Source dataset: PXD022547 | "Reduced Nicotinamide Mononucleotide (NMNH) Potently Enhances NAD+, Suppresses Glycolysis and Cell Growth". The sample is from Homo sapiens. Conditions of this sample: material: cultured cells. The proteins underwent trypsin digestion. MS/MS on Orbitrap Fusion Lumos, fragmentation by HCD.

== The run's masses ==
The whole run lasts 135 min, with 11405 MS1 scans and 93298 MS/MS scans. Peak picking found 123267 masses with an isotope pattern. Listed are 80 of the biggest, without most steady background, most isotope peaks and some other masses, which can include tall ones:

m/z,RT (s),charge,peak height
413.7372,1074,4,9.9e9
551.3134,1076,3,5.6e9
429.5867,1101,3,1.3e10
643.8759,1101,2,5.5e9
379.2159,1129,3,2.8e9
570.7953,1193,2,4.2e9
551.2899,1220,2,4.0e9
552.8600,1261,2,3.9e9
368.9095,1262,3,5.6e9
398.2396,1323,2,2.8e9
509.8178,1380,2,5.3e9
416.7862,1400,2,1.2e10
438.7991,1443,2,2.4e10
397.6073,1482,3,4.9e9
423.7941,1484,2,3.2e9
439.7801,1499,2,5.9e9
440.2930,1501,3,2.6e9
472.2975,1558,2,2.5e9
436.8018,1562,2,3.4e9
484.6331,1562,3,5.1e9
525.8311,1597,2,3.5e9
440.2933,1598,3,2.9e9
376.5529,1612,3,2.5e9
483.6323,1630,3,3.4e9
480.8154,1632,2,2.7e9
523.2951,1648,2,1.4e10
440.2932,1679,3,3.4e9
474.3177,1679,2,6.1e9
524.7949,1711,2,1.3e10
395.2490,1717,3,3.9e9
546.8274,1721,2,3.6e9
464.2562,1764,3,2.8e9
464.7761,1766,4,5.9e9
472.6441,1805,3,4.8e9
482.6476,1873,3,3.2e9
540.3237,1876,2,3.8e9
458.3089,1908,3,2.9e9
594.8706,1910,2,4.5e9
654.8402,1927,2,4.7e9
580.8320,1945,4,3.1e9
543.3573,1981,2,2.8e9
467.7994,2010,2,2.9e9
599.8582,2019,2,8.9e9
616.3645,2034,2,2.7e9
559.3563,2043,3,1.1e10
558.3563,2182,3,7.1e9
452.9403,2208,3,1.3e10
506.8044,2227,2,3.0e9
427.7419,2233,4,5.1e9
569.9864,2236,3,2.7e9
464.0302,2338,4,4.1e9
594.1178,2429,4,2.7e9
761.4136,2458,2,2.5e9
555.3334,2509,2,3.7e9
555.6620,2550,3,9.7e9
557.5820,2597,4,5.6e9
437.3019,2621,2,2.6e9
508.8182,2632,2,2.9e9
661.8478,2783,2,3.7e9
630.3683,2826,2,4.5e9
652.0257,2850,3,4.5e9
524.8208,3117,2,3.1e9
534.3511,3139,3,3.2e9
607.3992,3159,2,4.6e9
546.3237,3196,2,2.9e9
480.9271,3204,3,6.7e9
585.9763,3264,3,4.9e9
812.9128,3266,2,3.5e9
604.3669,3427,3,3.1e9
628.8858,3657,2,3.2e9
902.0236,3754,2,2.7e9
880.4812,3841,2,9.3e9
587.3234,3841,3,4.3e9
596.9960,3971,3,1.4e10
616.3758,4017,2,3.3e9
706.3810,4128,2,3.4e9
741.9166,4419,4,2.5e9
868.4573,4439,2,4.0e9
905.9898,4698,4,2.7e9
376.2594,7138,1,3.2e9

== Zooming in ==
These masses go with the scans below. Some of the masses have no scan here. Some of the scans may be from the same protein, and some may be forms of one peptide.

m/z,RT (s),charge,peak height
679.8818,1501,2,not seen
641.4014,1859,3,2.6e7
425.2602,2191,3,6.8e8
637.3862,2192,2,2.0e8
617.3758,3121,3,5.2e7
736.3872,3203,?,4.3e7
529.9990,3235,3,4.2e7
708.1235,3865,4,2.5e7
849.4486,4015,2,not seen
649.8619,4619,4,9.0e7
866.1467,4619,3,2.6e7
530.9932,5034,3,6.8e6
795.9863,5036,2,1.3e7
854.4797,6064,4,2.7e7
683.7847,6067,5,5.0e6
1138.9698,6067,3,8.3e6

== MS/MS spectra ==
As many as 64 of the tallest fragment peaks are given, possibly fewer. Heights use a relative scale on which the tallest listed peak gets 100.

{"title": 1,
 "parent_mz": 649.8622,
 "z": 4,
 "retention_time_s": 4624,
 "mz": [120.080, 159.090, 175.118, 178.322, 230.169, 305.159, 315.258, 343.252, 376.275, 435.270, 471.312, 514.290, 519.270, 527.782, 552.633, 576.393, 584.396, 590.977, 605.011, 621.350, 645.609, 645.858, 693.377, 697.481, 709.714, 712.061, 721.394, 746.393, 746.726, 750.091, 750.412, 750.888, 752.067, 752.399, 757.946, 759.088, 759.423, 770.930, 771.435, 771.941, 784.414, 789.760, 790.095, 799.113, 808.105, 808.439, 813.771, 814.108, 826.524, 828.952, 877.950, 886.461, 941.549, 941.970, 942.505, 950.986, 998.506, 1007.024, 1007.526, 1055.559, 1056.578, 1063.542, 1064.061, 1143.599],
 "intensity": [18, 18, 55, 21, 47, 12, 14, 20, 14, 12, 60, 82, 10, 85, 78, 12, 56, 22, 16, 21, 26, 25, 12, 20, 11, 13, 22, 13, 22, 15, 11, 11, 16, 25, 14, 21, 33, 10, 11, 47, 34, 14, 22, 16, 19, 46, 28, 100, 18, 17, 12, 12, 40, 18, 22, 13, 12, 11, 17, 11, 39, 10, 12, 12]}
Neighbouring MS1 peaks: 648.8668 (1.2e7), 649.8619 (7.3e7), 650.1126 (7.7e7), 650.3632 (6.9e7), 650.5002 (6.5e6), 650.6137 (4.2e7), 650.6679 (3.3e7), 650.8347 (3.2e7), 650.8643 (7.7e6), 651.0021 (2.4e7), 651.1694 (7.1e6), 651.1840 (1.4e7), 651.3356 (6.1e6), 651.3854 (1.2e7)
Proposed sequence: (tmt)-LQLLEDDK(tmt)ENRYWIFR, secure, 99%
Fragment annotation: y_1 = 175.118; y_3 = 435.270; y_4 = 621.350; y_5 = 784.414; y_7^2 = 527.782; y_9^2 = 770.930; y_9^3 = 514.290; y_10^3 = 552.633; y_11^3 = 590.977; y_13^2 = 1007.024; y_15^3 = 752.067; b_1 = 343.252; b_2 = 471.312; b_3 = 584.396; b_4 = 697.481; b_5 = 826.524; b_6 = 941.549; b_7 = 1056.578; b_9^2 = 771.941; b_11^3 = 605.011; b_13^3 = 721.394; b_14^3 = 759.088; b_15^3 = 808.105; y_2-17 = 305.159; y_7-17^2 = 519.270; y_12-17^2 = 941.970; y_13-17^2 = 998.506; a_1 = 315.258; prec-17^4 = 645.609; F immonium = 120.080; W immonium = 159.090; tag ion = 230.169; prec-17^4+i = 645.858; y_15^3+i = 752.399; b_14^3+i = 759.423; y_9^2+i = 771.435; b_15^3+i = 808.439; y_13^2+i = 1007.526

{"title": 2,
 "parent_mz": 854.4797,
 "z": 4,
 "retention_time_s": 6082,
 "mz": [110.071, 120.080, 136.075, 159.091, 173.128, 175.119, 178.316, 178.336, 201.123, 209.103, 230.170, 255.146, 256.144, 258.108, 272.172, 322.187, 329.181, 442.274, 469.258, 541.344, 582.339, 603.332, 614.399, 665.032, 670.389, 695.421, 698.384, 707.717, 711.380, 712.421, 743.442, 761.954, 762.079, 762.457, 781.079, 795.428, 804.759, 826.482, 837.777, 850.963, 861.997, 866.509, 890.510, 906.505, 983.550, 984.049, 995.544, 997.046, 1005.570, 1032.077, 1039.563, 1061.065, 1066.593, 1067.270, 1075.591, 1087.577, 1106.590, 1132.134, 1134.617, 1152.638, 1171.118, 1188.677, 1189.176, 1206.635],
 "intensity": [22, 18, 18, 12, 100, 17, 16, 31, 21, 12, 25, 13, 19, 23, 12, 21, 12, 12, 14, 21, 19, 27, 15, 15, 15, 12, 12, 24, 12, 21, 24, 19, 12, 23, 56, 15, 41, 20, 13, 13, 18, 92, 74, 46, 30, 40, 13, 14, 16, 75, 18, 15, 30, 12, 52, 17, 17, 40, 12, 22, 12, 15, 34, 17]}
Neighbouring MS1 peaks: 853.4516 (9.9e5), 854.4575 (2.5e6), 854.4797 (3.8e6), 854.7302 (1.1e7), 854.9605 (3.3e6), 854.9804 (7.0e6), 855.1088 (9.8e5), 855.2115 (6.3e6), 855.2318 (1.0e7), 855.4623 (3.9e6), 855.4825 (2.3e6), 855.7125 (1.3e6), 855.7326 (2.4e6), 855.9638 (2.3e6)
Proposed sequence: SLQELFLAHILSPWGAEVK(tmt)AEPVEVVAPR, secure, 99%
Fragment annotation: y_1 = 175.119; y_2 = 272.172; y_4 = 442.274; y_5 = 541.344; y_6 = 670.389; y_8 = 866.509; y_9 = 995.544; y_10 = 1066.593; y_11^2 = 712.421; y_12^2 = 761.954; y_13^2 = 826.482; y_14^2 = 861.997; y_15^2 = 890.510; y_16^2 = 983.550; y_17^2 = 1032.077; y_18^2 = 1075.591; y_19^2 = 1132.134; y_20^2 = 1188.677; b_2 = 201.123; b_3 = 329.181; b_9 = 1039.563; b_10 = 1152.638; y_2-17 = 255.146; a_2 = 173.128; internal AH = 209.103; internal QE = 258.108; internal LAH = 322.187; internal FLAH = 469.258; H immonium = 110.071; F immonium = 120.080; W immonium = 159.091; tag ion = 230.170; y_12^2+i = 762.457; y_16^2+i = 984.049; y_20^2+i = 1189.176

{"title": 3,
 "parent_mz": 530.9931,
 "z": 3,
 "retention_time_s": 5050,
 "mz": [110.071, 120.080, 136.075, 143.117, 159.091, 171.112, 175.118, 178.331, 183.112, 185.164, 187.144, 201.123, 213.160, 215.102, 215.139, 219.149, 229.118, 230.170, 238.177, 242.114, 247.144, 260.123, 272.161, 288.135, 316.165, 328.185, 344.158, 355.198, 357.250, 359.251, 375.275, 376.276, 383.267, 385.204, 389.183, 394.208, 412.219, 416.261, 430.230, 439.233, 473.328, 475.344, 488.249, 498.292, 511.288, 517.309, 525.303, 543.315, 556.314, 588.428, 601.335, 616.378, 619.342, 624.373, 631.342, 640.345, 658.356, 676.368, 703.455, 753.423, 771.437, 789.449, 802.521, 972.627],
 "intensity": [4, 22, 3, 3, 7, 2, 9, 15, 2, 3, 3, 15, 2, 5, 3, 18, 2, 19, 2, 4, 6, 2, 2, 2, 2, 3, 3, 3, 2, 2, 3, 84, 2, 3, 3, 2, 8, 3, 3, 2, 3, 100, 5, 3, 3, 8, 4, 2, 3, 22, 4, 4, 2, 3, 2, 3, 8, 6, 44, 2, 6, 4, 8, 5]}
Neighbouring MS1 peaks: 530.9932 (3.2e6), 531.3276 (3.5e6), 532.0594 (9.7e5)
Proposed sequence: VFSATLGLVDIVK(tmt), secure, 99%
Fragment annotation: y_1 = 376.276; y_2 = 475.344; y_2^2 = 238.177; y_3 = 588.428; y_4 = 703.455; y_5 = 802.521; y_7 = 972.627; b_2 = 247.144; b_6 = 619.342; b_7 = 676.368; b_8 = 789.449; y_1-17 = 359.251; b_3-18 = 316.165; b_5-18 = 488.249; b_6-18 = 601.335; b_7-18 = 658.356; b_8-18 = 771.437; a_2 = 219.149; internal LG-28 = 143.117; internal LG = 171.112; internal LV-28 = 185.164; internal TL-28 = 187.144; internal DI-28 = 201.123; internal LV = 213.160; internal VD = 215.102; internal TL = 215.139; internal DI = 229.118; internal SAT-18 = 242.114; internal SAT = 260.123; internal TLG = 272.161; internal LVD = 328.185; internal LGLV = 383.267; F immonium = 120.080; tag ion = 230.170

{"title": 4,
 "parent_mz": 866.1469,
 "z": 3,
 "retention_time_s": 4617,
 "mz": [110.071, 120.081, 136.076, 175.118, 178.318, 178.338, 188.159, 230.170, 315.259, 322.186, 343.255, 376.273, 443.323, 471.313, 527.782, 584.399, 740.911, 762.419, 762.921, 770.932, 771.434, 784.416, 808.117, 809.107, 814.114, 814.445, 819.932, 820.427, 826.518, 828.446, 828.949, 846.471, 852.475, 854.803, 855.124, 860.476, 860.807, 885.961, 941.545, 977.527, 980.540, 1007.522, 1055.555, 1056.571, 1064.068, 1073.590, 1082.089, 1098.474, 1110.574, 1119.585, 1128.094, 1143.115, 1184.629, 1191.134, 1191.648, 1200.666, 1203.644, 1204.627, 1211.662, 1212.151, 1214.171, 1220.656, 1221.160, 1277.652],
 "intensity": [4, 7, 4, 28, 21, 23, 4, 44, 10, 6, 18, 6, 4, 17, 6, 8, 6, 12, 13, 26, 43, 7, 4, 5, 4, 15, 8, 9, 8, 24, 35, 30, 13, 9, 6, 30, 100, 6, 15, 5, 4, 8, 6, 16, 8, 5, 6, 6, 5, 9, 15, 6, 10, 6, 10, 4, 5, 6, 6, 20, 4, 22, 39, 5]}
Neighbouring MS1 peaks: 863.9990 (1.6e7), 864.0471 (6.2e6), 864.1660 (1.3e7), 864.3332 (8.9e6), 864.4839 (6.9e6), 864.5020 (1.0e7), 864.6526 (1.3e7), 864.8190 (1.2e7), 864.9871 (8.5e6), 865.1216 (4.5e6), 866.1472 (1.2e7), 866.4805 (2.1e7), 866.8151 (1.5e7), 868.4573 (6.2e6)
Same neutral mass as scan 1, in a different charge state and at about the same time. The peaks in common include that scan's b_3, b_5, b_6, b_7, y_1, y_5, y_7^2 and y_9^2.
Proposed sequence: (tmt)-LQLLEDDK(tmt)ENRYWIFR, secure, 99%
Fragment annotation: y_1 = 175.118; y_2 = 322.186; y_5 = 784.416; y_7^2 = 527.782; y_9^2 = 770.932; y_10^2 = 828.446; y_11^2 = 885.961; b_1 = 343.255; b_2 = 471.313; b_3 = 584.399; b_5 = 826.518; b_6 = 941.545; b_7 = 1056.571; b_10^2 = 828.949; b_15^2 = 1211.662; y_9-17^2 = 762.419; y_10-17^2 = 819.932; a_1 = 315.259; a_2 = 443.323; prec-17^3 = 860.476; F immonium = 120.081; Y immonium = 136.076; tag ion = 230.170; y_9-17^2+i = 762.921; y_9^2+i = 771.434; y_10-17^2+i = 820.427

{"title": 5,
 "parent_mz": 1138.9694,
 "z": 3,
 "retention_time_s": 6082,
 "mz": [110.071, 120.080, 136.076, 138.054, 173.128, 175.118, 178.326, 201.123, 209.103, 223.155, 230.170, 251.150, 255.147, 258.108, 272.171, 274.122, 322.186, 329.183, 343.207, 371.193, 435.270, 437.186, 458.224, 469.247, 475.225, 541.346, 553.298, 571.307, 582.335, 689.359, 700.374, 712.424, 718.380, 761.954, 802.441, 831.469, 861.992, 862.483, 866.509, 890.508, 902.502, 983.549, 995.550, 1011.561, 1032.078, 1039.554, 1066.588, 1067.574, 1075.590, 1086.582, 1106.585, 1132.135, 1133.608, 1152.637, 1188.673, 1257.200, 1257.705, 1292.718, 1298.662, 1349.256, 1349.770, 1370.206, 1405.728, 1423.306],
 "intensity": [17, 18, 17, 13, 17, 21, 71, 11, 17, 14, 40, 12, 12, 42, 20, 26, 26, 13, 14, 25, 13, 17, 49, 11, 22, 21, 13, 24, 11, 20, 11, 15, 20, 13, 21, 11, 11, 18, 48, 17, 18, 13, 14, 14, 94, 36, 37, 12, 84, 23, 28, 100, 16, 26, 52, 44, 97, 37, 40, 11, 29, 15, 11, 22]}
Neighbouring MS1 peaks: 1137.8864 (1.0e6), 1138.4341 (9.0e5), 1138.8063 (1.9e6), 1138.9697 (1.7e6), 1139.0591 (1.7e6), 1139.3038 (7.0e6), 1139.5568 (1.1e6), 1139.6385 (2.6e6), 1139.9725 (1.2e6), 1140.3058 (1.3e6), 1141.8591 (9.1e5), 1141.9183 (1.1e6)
The same neutral mass as scan 2, in a different charge state and at about the same time. Shared peaks include that scan's y_12^2, y_14^2, y_15^2, y_16^2, y_17^2, y_18^2, y_19^2 and y_20^2.
Proposed sequence: SLQELFLAHILSPWGAEVK(tmt)AEPVEVVAPR, secure, 99%
Fragment annotation: y_1 = 175.118; y_2 = 272.171; y_3 = 343.207; y_5 = 541.346; y_8 = 866.509; y_9 = 995.550; y_10 = 1066.588; y_11^2 = 712.424; y_12^2 = 761.954; y_14^2 = 861.992; y_15^2 = 890.508; y_16^2 = 983.549; y_17^2 = 1032.078; y_18^2 = 1075.590; y_19^2 = 1132.135; y_20^2 = 1188.673; y_21^2 = 1257.200; y_22^2 = 1292.718; y_23^2 = 1349.256; b_2 = 201.123; b_3 = 329.183; b_4 = 458.224; b_5 = 571.307; b_6 = 718.380; b_7 = 831.469; b_8 = 902.502; b_9 = 1039.554; b_10 = 1152.637; y_2-17 = 255.147; b_5-18 = 553.298; a_2 = 173.128; a_9 = 1011.561; internal AH = 209.103; internal HI-28 = 223.155; internal HI = 251.150; internal QE = 258.108; internal LAH = 322.186; internal LQE = 371.193; internal LAHI = 435.270; H immonium = 110.071; F immonium = 120.080; tag ion = 230.170; y_21^2+i = 1257.705

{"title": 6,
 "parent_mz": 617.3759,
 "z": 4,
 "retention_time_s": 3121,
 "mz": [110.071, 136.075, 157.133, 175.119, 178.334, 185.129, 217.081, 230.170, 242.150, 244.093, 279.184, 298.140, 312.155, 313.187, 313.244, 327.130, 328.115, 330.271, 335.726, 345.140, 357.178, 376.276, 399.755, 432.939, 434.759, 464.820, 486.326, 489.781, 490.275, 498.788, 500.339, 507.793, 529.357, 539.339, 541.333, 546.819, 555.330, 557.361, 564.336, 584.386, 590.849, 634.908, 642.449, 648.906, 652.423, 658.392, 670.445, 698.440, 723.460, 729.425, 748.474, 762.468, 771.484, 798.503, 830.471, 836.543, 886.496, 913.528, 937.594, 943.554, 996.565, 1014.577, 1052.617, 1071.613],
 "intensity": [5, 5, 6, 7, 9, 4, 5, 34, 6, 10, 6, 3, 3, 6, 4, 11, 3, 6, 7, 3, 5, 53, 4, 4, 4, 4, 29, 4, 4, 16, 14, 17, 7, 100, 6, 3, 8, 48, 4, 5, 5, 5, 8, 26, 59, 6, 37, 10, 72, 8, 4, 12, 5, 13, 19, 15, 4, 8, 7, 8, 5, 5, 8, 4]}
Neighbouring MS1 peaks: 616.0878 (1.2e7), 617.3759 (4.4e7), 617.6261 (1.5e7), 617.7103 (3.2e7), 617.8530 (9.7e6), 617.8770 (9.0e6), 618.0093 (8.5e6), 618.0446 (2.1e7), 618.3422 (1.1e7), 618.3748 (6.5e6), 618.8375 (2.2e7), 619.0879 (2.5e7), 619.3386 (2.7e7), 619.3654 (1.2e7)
Proposed sequence: VK(tmt)NK(tmt)APAEVQITAEQLLR, secure, 99%
Fragment annotation: y_1 = 175.119; y_5 = 658.392; y_6 = 729.425; y_7 = 830.471; y_8 = 943.554; y_9 = 1071.613; b_4^2 = 464.820; b_5^2 = 500.339; b_7^2 = 584.386; b_8^2 = 648.906; b_8^3 = 432.939; b_9^2 = 698.440; b_10^2 = 762.468; tag ion = 230.170

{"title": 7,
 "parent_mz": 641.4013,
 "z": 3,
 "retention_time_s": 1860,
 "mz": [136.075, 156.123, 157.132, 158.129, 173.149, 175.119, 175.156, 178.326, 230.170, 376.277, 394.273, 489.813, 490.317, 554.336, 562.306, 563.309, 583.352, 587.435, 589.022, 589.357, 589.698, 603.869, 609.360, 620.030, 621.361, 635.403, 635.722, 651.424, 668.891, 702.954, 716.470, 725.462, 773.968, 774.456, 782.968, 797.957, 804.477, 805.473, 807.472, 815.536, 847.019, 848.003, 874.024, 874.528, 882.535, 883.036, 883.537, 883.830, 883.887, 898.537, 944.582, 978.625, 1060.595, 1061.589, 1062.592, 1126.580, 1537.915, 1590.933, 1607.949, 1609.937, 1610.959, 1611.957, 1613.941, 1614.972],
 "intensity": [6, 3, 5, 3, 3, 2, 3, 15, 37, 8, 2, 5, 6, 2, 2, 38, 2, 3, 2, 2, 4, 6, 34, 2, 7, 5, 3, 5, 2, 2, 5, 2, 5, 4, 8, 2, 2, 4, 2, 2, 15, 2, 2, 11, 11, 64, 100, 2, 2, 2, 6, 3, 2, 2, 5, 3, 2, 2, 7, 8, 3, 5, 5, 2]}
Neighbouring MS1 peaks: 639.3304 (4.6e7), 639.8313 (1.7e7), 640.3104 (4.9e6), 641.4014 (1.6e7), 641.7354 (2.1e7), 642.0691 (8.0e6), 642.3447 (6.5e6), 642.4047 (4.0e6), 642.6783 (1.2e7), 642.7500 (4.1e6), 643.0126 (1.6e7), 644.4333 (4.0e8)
Proposed sequence: (tmt)-K(tmt)EVEK(tmt)MNK(tmt), probable, 90%
Fragment annotation: y_1 = 376.277; y_2 = 490.317; y_3 = 621.361; y_4 = 978.625; y_4^2 = 489.813; y_5^2 = 554.336; y_6^2 = 603.869; b_1 = 587.435; b_2 = 716.470; b_3 = 815.536; b_4 = 944.582; b_5^2 = 651.424; b_7^2 = 773.968; prec-18^3 = 635.403; prec-17^3 = 635.722; tag ion = 230.170

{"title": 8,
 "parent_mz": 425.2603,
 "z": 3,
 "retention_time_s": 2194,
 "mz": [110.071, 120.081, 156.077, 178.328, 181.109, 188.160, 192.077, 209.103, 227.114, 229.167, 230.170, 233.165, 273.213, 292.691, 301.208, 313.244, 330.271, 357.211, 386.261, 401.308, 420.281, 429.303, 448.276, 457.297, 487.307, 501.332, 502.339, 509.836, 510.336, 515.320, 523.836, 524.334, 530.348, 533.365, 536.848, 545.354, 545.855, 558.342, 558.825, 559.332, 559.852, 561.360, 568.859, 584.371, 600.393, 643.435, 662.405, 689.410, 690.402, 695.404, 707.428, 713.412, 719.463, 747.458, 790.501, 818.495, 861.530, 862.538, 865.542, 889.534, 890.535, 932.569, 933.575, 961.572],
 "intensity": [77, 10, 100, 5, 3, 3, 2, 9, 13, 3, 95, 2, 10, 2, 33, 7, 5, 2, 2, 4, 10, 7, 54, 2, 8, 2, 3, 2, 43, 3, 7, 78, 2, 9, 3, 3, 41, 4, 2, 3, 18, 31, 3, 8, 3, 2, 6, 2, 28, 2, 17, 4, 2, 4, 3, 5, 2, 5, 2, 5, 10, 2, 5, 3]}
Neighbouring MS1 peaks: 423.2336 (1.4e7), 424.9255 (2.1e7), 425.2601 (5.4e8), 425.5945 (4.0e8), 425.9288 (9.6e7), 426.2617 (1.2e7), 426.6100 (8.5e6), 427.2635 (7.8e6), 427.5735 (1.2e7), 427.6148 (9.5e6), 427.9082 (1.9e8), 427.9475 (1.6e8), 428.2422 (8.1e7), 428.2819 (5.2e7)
Proposed sequence: (tmt)-AFLEK(tmt)AH, secure, 99%
Fragment annotation: y_1 = 156.077; y_2 = 227.114; y_3 = 584.371; y_3^2 = 292.691; y_4 = 713.412; y_4^2 = 357.211; b_1 = 301.208; b_2 = 448.276; b_3 = 561.360; b_4 = 690.402; b_5^2 = 524.334; b_6^2 = 559.852; y_2-18 = 209.103; y_4-18 = 695.404; a_1 = 273.213; a_2 = 420.281; a_3 = 533.365; a_4 = 662.405; internal K(tmt)A-28 = 401.308; internal K(tmt)A = 429.303; internal EK(tmt) = 487.307; internal EK(tmt)A = 558.342; internal LEK(tmt) = 600.393; internal FLEK(tmt) = 747.458; H immonium = 110.071; F immonium = 120.081; tag ion = 230.170

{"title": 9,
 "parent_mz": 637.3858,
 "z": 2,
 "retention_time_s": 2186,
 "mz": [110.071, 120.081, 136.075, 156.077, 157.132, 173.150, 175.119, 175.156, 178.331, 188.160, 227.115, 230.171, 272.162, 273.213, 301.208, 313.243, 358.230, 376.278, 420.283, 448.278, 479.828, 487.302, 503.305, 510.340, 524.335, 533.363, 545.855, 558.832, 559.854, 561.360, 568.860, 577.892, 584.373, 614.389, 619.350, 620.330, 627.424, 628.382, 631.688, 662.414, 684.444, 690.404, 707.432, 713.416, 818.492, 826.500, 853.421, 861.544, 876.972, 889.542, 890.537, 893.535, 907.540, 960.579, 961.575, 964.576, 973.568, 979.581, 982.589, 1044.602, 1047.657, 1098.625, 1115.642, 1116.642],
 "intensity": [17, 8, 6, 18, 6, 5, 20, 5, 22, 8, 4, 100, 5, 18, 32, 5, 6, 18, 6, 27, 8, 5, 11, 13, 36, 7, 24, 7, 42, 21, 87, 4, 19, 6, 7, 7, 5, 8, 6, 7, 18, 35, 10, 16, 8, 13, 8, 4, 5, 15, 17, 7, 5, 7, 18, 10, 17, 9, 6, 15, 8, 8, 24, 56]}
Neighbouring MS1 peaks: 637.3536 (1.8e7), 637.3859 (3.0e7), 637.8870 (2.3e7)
The same neutral mass as scan 8, at another charge and at about the same time. The peaks in common include that scan's b_3, b_4, b_5^2, b_6^2, y_1, y_2, y_3 and y_4.
Proposed sequence: (tmt)-AFLEK(tmt)AH, secure, 99%
Fragment annotation: y_1 = 156.077; y_2 = 227.115; y_3 = 584.373; y_4 = 713.416; y_5 = 826.500; y_6 = 973.568; b_1 = 301.208; b_2 = 448.278; b_3 = 561.360; b_4 = 690.404; b_5 = 1047.657; b_5^2 = 524.335; b_6^2 = 559.854; a_1 = 273.213; a_2 = 420.283; a_3 = 533.363; prec-18^2 = 628.382; H immonium = 110.071; F immonium = 120.081; tag ion = 230.171

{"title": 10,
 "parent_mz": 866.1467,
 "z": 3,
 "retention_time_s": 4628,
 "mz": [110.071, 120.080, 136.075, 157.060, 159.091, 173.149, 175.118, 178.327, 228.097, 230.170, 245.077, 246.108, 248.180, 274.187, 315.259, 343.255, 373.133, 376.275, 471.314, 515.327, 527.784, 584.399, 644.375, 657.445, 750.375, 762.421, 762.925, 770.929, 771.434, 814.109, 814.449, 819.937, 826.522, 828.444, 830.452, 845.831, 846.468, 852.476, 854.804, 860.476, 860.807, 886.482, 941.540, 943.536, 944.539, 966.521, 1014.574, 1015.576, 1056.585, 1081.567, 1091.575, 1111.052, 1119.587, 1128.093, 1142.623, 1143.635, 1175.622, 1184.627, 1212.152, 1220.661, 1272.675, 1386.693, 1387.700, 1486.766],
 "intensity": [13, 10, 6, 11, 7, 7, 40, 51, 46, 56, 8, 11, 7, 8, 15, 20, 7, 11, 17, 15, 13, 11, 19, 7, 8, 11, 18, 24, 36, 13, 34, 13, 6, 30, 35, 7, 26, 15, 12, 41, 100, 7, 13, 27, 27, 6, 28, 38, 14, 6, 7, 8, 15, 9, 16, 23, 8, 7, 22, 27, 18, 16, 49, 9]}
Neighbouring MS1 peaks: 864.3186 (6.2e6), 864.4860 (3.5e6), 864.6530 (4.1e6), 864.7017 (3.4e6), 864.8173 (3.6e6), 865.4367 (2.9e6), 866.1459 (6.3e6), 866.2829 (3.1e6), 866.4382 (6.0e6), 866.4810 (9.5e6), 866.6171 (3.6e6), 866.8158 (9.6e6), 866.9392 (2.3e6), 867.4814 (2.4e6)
The same precursor as scan 4 and at about the same time. Shared peaks include that scan's b_3, b_5, b_6, b_7, y_1, y_7^2, y_9^2 and y_10^2.
Proposed sequence: (tmt)-LQLLEDDK(tmt)ENRYWIFR, secure, 99%
Fragment annotation: y_1 = 175.118; y_7^2 = 527.784; y_9^2 = 770.929; y_10^2 = 828.444; b_1 = 343.255; b_2 = 471.314; b_3 = 584.399; b_5 = 826.522; b_6 = 941.540; b_7 = 1056.585; b_13^2 = 1081.567; y_9-17^2 = 762.421; y_10-17^2 = 819.937; b_9-18^2 = 762.925; a_1 = 315.259; prec-17^3 = 860.476; F immonium = 120.080; Y immonium = 136.075; W immonium = 159.091; tag ion = 230.170; y_9^2+i = 771.434; prec-17^3+i = 860.807

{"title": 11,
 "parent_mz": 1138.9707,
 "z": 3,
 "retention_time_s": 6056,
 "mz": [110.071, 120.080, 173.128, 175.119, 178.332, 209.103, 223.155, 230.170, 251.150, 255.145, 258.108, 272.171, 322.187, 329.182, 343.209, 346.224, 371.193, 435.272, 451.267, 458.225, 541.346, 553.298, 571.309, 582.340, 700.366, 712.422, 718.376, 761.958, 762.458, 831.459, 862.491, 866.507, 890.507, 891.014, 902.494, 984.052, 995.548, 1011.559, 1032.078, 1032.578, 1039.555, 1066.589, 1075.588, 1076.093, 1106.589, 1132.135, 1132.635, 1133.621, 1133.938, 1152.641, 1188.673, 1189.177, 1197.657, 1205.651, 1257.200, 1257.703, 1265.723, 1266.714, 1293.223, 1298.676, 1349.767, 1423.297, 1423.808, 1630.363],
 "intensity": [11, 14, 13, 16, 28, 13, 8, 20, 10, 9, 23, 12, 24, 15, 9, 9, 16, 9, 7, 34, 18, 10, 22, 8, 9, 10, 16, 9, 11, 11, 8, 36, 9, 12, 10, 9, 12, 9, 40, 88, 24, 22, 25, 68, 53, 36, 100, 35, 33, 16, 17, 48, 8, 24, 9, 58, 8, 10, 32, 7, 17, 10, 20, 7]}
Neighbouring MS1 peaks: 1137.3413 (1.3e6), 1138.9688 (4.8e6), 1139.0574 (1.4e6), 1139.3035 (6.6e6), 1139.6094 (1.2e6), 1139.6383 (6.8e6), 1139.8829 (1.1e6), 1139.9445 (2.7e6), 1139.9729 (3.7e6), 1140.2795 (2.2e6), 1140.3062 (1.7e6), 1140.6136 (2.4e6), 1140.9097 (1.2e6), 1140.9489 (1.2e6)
Same neutral mass as scan 2, at another charge and at about the same time. The peaks in common include scan 2's y_10, y_11^2, y_12^2, y_15^2, y_17^2, y_18^2, y_19^2 and y_20^2.
Proposed sequence: SLQELFLAHILSPWGAEVK(tmt)AEPVEVVAPR, secure, 99%
Fragment annotation: y_1 = 175.119; y_2 = 272.171; y_3 = 343.209; y_5 = 541.346; y_8 = 866.507; y_9 = 995.548; y_10 = 1066.589; y_11^2 = 712.422; y_12^2 = 761.958; y_15^2 = 890.507; y_17^2 = 1032.078; y_18^2 = 1075.588; y_19^2 = 1132.135; y_20^2 = 1188.673; y_21^2 = 1257.200; b_3 = 329.182; b_4 = 458.225; b_5 = 571.309; b_6 = 718.376; b_7 = 831.459; b_8 = 902.494; b_9 = 1039.555; b_10 = 1152.641; b_11 = 1265.723; y_2-17 = 255.145; b_5-18 = 553.298; b_6-18 = 700.366; a_2 = 173.128; a_9 = 1011.559; internal GAE = 258.108; internal LAH = 322.187; internal LQE = 371.193; internal LAHI = 435.272; internal HILS = 451.267; H immonium = 110.071; F immonium = 120.080; tag ion = 230.170; y_12^2+i = 762.458; y_15^2+i = 891.014; y_17^2+i = 1032.578; y_20^2+i = 1189.177

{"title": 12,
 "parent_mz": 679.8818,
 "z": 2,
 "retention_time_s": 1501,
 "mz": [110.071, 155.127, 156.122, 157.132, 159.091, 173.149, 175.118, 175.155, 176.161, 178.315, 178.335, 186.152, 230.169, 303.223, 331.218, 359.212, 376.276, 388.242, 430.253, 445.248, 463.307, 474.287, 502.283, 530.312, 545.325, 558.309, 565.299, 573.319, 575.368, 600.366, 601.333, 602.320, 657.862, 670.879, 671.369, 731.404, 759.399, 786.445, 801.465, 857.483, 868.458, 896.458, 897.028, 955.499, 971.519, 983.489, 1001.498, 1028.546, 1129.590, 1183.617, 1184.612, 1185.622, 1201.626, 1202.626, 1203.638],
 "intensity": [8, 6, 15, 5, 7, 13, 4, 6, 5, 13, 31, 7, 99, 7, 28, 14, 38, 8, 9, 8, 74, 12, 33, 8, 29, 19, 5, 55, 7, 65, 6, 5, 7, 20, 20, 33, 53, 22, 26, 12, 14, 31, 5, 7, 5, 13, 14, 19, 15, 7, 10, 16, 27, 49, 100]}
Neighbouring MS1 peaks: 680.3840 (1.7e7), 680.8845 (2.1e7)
Proposed sequence: (tmt)-TGNAWHSK(tmt), secure, 99%
Fragment annotation: y_1 = 376.276; y_2 = 463.307; y_3 = 600.366; y_4 = 786.445; y_5 = 857.483; y_6 = 971.519; y_7 = 1028.546; b_1 = 331.218; b_2 = 388.242; b_3 = 502.283; b_4 = 573.319; b_5 = 759.399; b_6 = 896.458; b_7 = 983.489; a_1 = 303.223; a_3 = 474.287; a_4 = 545.325; a_5 = 731.404; a_6 = 868.458; a_7 = 955.499; prec-18^2 = 670.879; prec-17^2 = 671.369; H immonium = 110.071; W immonium = 159.091; tag ion = 230.169

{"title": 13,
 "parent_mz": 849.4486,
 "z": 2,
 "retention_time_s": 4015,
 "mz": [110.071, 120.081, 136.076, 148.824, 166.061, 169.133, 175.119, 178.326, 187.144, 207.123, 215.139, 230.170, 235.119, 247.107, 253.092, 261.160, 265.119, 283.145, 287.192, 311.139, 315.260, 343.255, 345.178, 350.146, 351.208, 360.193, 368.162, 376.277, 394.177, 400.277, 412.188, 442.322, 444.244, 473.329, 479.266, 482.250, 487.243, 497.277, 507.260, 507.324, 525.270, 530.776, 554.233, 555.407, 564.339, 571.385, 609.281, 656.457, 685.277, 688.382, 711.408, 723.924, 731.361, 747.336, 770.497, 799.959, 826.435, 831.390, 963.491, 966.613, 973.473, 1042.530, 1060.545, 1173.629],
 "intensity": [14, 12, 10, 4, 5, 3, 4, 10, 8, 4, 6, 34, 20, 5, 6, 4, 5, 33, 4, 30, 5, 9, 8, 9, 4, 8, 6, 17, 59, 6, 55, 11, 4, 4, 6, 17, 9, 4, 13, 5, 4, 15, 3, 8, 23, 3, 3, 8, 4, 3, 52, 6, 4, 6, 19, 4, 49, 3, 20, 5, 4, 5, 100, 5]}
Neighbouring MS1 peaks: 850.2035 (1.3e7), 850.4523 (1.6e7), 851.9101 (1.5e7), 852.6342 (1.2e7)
Proposed sequence: FYTLIPHDFGMK(tmt), secure, 99%
Fragment annotation: y_1 = 376.277; y_3 = 564.339; y_4 = 711.408; y_5 = 826.435; y_6 = 963.491; y_6^2 = 482.250; y_7 = 1060.545; y_7^2 = 530.776; y_8 = 1173.629; b_2 = 311.139; b_3 = 412.188; b_4 = 525.270; y_7-18 = 1042.530; b_3-18 = 394.177; b_4-18 = 507.260; a_2 = 283.145; a_4 = 497.277; internal TL-28 = 187.144; internal PH-28 = 207.123; internal TL = 215.139; internal PH = 235.119; internal YT-18 = 247.107; internal HD = 253.092; internal YT = 265.119; internal PHD = 350.146; internal PHDFG = 554.233; internal PHDFGM = 685.277; H immonium = 110.071; F immonium = 120.081; Y immonium = 136.076; tag ion = 230.170

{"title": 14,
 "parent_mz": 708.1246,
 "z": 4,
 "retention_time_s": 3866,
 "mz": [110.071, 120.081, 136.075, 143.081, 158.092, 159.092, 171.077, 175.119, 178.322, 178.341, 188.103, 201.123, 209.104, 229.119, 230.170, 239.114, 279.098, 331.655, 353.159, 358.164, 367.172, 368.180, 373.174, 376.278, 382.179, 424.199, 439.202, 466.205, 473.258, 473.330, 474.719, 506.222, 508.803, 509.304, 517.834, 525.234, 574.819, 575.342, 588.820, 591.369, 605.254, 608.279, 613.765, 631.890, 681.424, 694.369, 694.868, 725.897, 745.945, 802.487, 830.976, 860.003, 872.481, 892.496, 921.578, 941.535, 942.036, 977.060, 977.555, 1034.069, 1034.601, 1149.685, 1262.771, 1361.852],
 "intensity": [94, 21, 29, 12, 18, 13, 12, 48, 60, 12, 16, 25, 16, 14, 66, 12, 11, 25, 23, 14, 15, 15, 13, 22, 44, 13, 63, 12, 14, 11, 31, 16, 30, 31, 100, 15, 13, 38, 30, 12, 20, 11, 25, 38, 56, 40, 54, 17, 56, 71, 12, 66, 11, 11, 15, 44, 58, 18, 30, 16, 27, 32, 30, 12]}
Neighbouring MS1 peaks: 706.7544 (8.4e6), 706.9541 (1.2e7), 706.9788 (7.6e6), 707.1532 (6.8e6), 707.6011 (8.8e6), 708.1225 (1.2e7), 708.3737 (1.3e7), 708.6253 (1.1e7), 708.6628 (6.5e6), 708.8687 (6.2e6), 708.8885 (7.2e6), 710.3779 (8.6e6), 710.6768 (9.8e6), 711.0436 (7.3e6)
Proposed sequence: NTHATTHNAYDLEVIDIFK(tmt)IER, secure, 99%
Fragment annotation: y_1 = 175.119; y_5 = 921.578; y_6^2 = 517.834; y_7 = 1149.685; y_7^2 = 575.342; y_8 = 1262.771; y_8^2 = 631.890; y_9 = 1361.852; y_9^2 = 681.424; y_10^2 = 745.945; y_11^2 = 802.487; y_12^2 = 860.003; y_13^2 = 941.535; y_14^2 = 977.060; y_15^2 = 1034.069; b_3 = 353.159; b_4 = 424.199; b_7^2 = 382.179; b_8^2 = 439.202; b_9^2 = 474.719; b_11^2 = 613.765; y_1-17 = 158.092; b_6-18 = 608.279; b_7-18^2 = 373.174; b_9-17^2 = 466.205; b_11-17^2 = 605.254; a_2 = 188.103; internal DL-28 = 201.123; internal HA = 209.104; internal DL = 229.119; internal TH = 239.114; internal YD = 279.098; internal DLE = 358.164; H immonium = 110.071; F immonium = 120.081; Y immonium = 136.075; tag ion = 230.170; y_13^2+i = 942.036; y_14^2+i = 977.555

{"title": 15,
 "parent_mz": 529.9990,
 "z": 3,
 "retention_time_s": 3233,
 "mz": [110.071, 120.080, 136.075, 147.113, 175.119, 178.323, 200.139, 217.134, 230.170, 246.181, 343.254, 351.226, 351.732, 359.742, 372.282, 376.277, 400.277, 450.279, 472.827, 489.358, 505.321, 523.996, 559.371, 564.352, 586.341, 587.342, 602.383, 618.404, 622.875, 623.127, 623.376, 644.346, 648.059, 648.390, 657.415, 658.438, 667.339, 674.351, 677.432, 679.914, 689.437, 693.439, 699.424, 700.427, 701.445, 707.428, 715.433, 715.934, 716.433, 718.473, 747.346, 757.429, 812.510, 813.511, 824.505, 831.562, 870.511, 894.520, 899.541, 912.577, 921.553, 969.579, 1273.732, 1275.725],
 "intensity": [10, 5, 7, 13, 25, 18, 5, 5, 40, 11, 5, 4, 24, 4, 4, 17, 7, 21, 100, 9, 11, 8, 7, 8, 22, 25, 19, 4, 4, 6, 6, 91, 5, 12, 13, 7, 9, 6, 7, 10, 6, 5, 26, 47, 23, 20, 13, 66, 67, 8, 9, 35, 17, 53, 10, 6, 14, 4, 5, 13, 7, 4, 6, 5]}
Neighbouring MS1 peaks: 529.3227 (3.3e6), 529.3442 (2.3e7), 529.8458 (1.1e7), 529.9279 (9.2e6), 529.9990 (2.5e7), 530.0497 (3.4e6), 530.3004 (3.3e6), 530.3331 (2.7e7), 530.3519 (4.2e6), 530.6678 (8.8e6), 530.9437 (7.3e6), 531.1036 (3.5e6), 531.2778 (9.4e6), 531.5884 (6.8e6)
Proposed sequence: (tmt)-GIEDIIVSK(tmt)R, secure, 98%
Fragment annotation: y_1 = 175.119; y_4 = 718.473; y_4^2 = 359.742; y_5 = 831.562; y_6^2 = 472.827; b_2 = 400.277; b_4 = 644.346; b_5 = 757.429; b_6 = 870.511; b_7 = 969.579; y_3-17 = 602.383; y_4-17 = 701.445; y_4-17^2 = 351.226; y_8-17^2 = 586.341; a_2 = 372.282; prec-18^3 = 523.996; tag ion = 230.170

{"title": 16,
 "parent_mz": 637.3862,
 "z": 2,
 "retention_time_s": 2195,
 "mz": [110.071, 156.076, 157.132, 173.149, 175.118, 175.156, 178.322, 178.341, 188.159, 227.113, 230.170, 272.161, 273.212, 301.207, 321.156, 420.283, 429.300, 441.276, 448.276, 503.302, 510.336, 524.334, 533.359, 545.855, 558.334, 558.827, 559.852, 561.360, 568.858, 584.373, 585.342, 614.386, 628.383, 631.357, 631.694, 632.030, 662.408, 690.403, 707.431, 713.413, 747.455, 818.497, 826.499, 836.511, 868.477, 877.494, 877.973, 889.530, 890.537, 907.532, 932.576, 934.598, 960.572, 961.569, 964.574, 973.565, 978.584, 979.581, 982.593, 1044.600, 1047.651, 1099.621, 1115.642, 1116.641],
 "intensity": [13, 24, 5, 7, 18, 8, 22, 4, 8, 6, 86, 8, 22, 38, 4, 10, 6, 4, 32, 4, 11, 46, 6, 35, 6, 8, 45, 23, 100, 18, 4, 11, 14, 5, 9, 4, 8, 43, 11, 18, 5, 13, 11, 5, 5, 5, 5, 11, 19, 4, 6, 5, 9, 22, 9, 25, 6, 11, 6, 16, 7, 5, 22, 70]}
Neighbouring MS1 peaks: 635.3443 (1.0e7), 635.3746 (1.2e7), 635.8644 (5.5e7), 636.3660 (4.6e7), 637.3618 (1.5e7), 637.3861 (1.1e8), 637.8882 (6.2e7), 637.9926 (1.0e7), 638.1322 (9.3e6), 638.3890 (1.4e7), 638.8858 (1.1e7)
The same precursor as scan 9 and at about the same time. Recurring here: scan 9's b_5^2, b_6^2, y_1, y_2, y_3, y_4, y_5 and y_6.
Proposed sequence: (tmt)-AFLEK(tmt)AH, secure, 99%
Fragment annotation: y_1 = 156.076; y_2 = 227.113; y_3 = 584.373; y_4 = 713.413; y_5 = 826.499; y_6 = 973.565; b_1 = 301.207; b_2 = 448.276; b_3 = 561.360; b_4 = 690.403; b_5 = 1047.651; b_5^2 = 524.334; b_6^2 = 559.852; a_1 = 273.212; a_2 = 420.283; a_3 = 533.359; a_4 = 662.408; prec-18^2 = 628.383; internal FLEK(tmt) = 747.455; H immonium = 110.071; tag ion = 230.170

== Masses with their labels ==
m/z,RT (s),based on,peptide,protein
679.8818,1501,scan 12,(tmt)-TGNAWHSK(tmt),PARP1
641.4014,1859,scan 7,(tmt)-K(tmt)EVEK(tmt)MNK(tmt),PARP1
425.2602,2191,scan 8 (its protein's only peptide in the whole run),(tmt)-AFLEK(tmt)AH,ACP1 (rests on one peptide)
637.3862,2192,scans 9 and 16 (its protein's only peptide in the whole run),(tmt)-AFLEK(tmt)AH,ACP1 (rests on one peptide)
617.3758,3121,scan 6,VK(tmt)NK(tmt)APAEVQITAEQLLR,CRNKL1
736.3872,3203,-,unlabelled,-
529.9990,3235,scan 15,(tmt)-GIEDIIVSK(tmt)R,CRNKL1
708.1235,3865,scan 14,NTHATTHNAYDLEVIDIFK(tmt)IER,PARP1
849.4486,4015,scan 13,FYTLIPHDFGMK(tmt),PARP1
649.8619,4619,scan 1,(tmt)-LQLLEDDK(tmt)ENRYWIFR,PARP1
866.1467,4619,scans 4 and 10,(tmt)-LQLLEDDK(tmt)ENRYWIFR,PARP1
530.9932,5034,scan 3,VFSATLGLVDIVK(tmt),PARP1
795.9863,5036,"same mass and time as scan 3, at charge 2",VFSATLGLVDIVK(tmt),PARP1
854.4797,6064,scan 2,SLQELFLAHILSPWGAEVK(tmt)AEPVEVVAPR,PARP1
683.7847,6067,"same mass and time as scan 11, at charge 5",SLQELFLAHILSPWGAEVK(tmt)AEPVEVVAPR,PARP1
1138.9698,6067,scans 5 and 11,SLQELFLAHILSPWGAEVK(tmt)AEPVEVVAPR,PARP1

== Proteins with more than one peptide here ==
- Scans 1, 2, 3, 4, 5, 7, 10, 11, 12, 13 and 14: 7 peptides of Poly [ADP-ribose] polymerase 1 (PARP1, P09874). These scans cover residues 434-441, 468-496, 552-564, 572-587, 622-629, 736-747 and 820-841 of its 1014 residues.
- Scans 6 and 15: 2 peptides of Crooked neck-like protein 1 (CRNKL1, Q9BZJ0). These scans cover residues 179-196 and 467-476 of its 848 residues.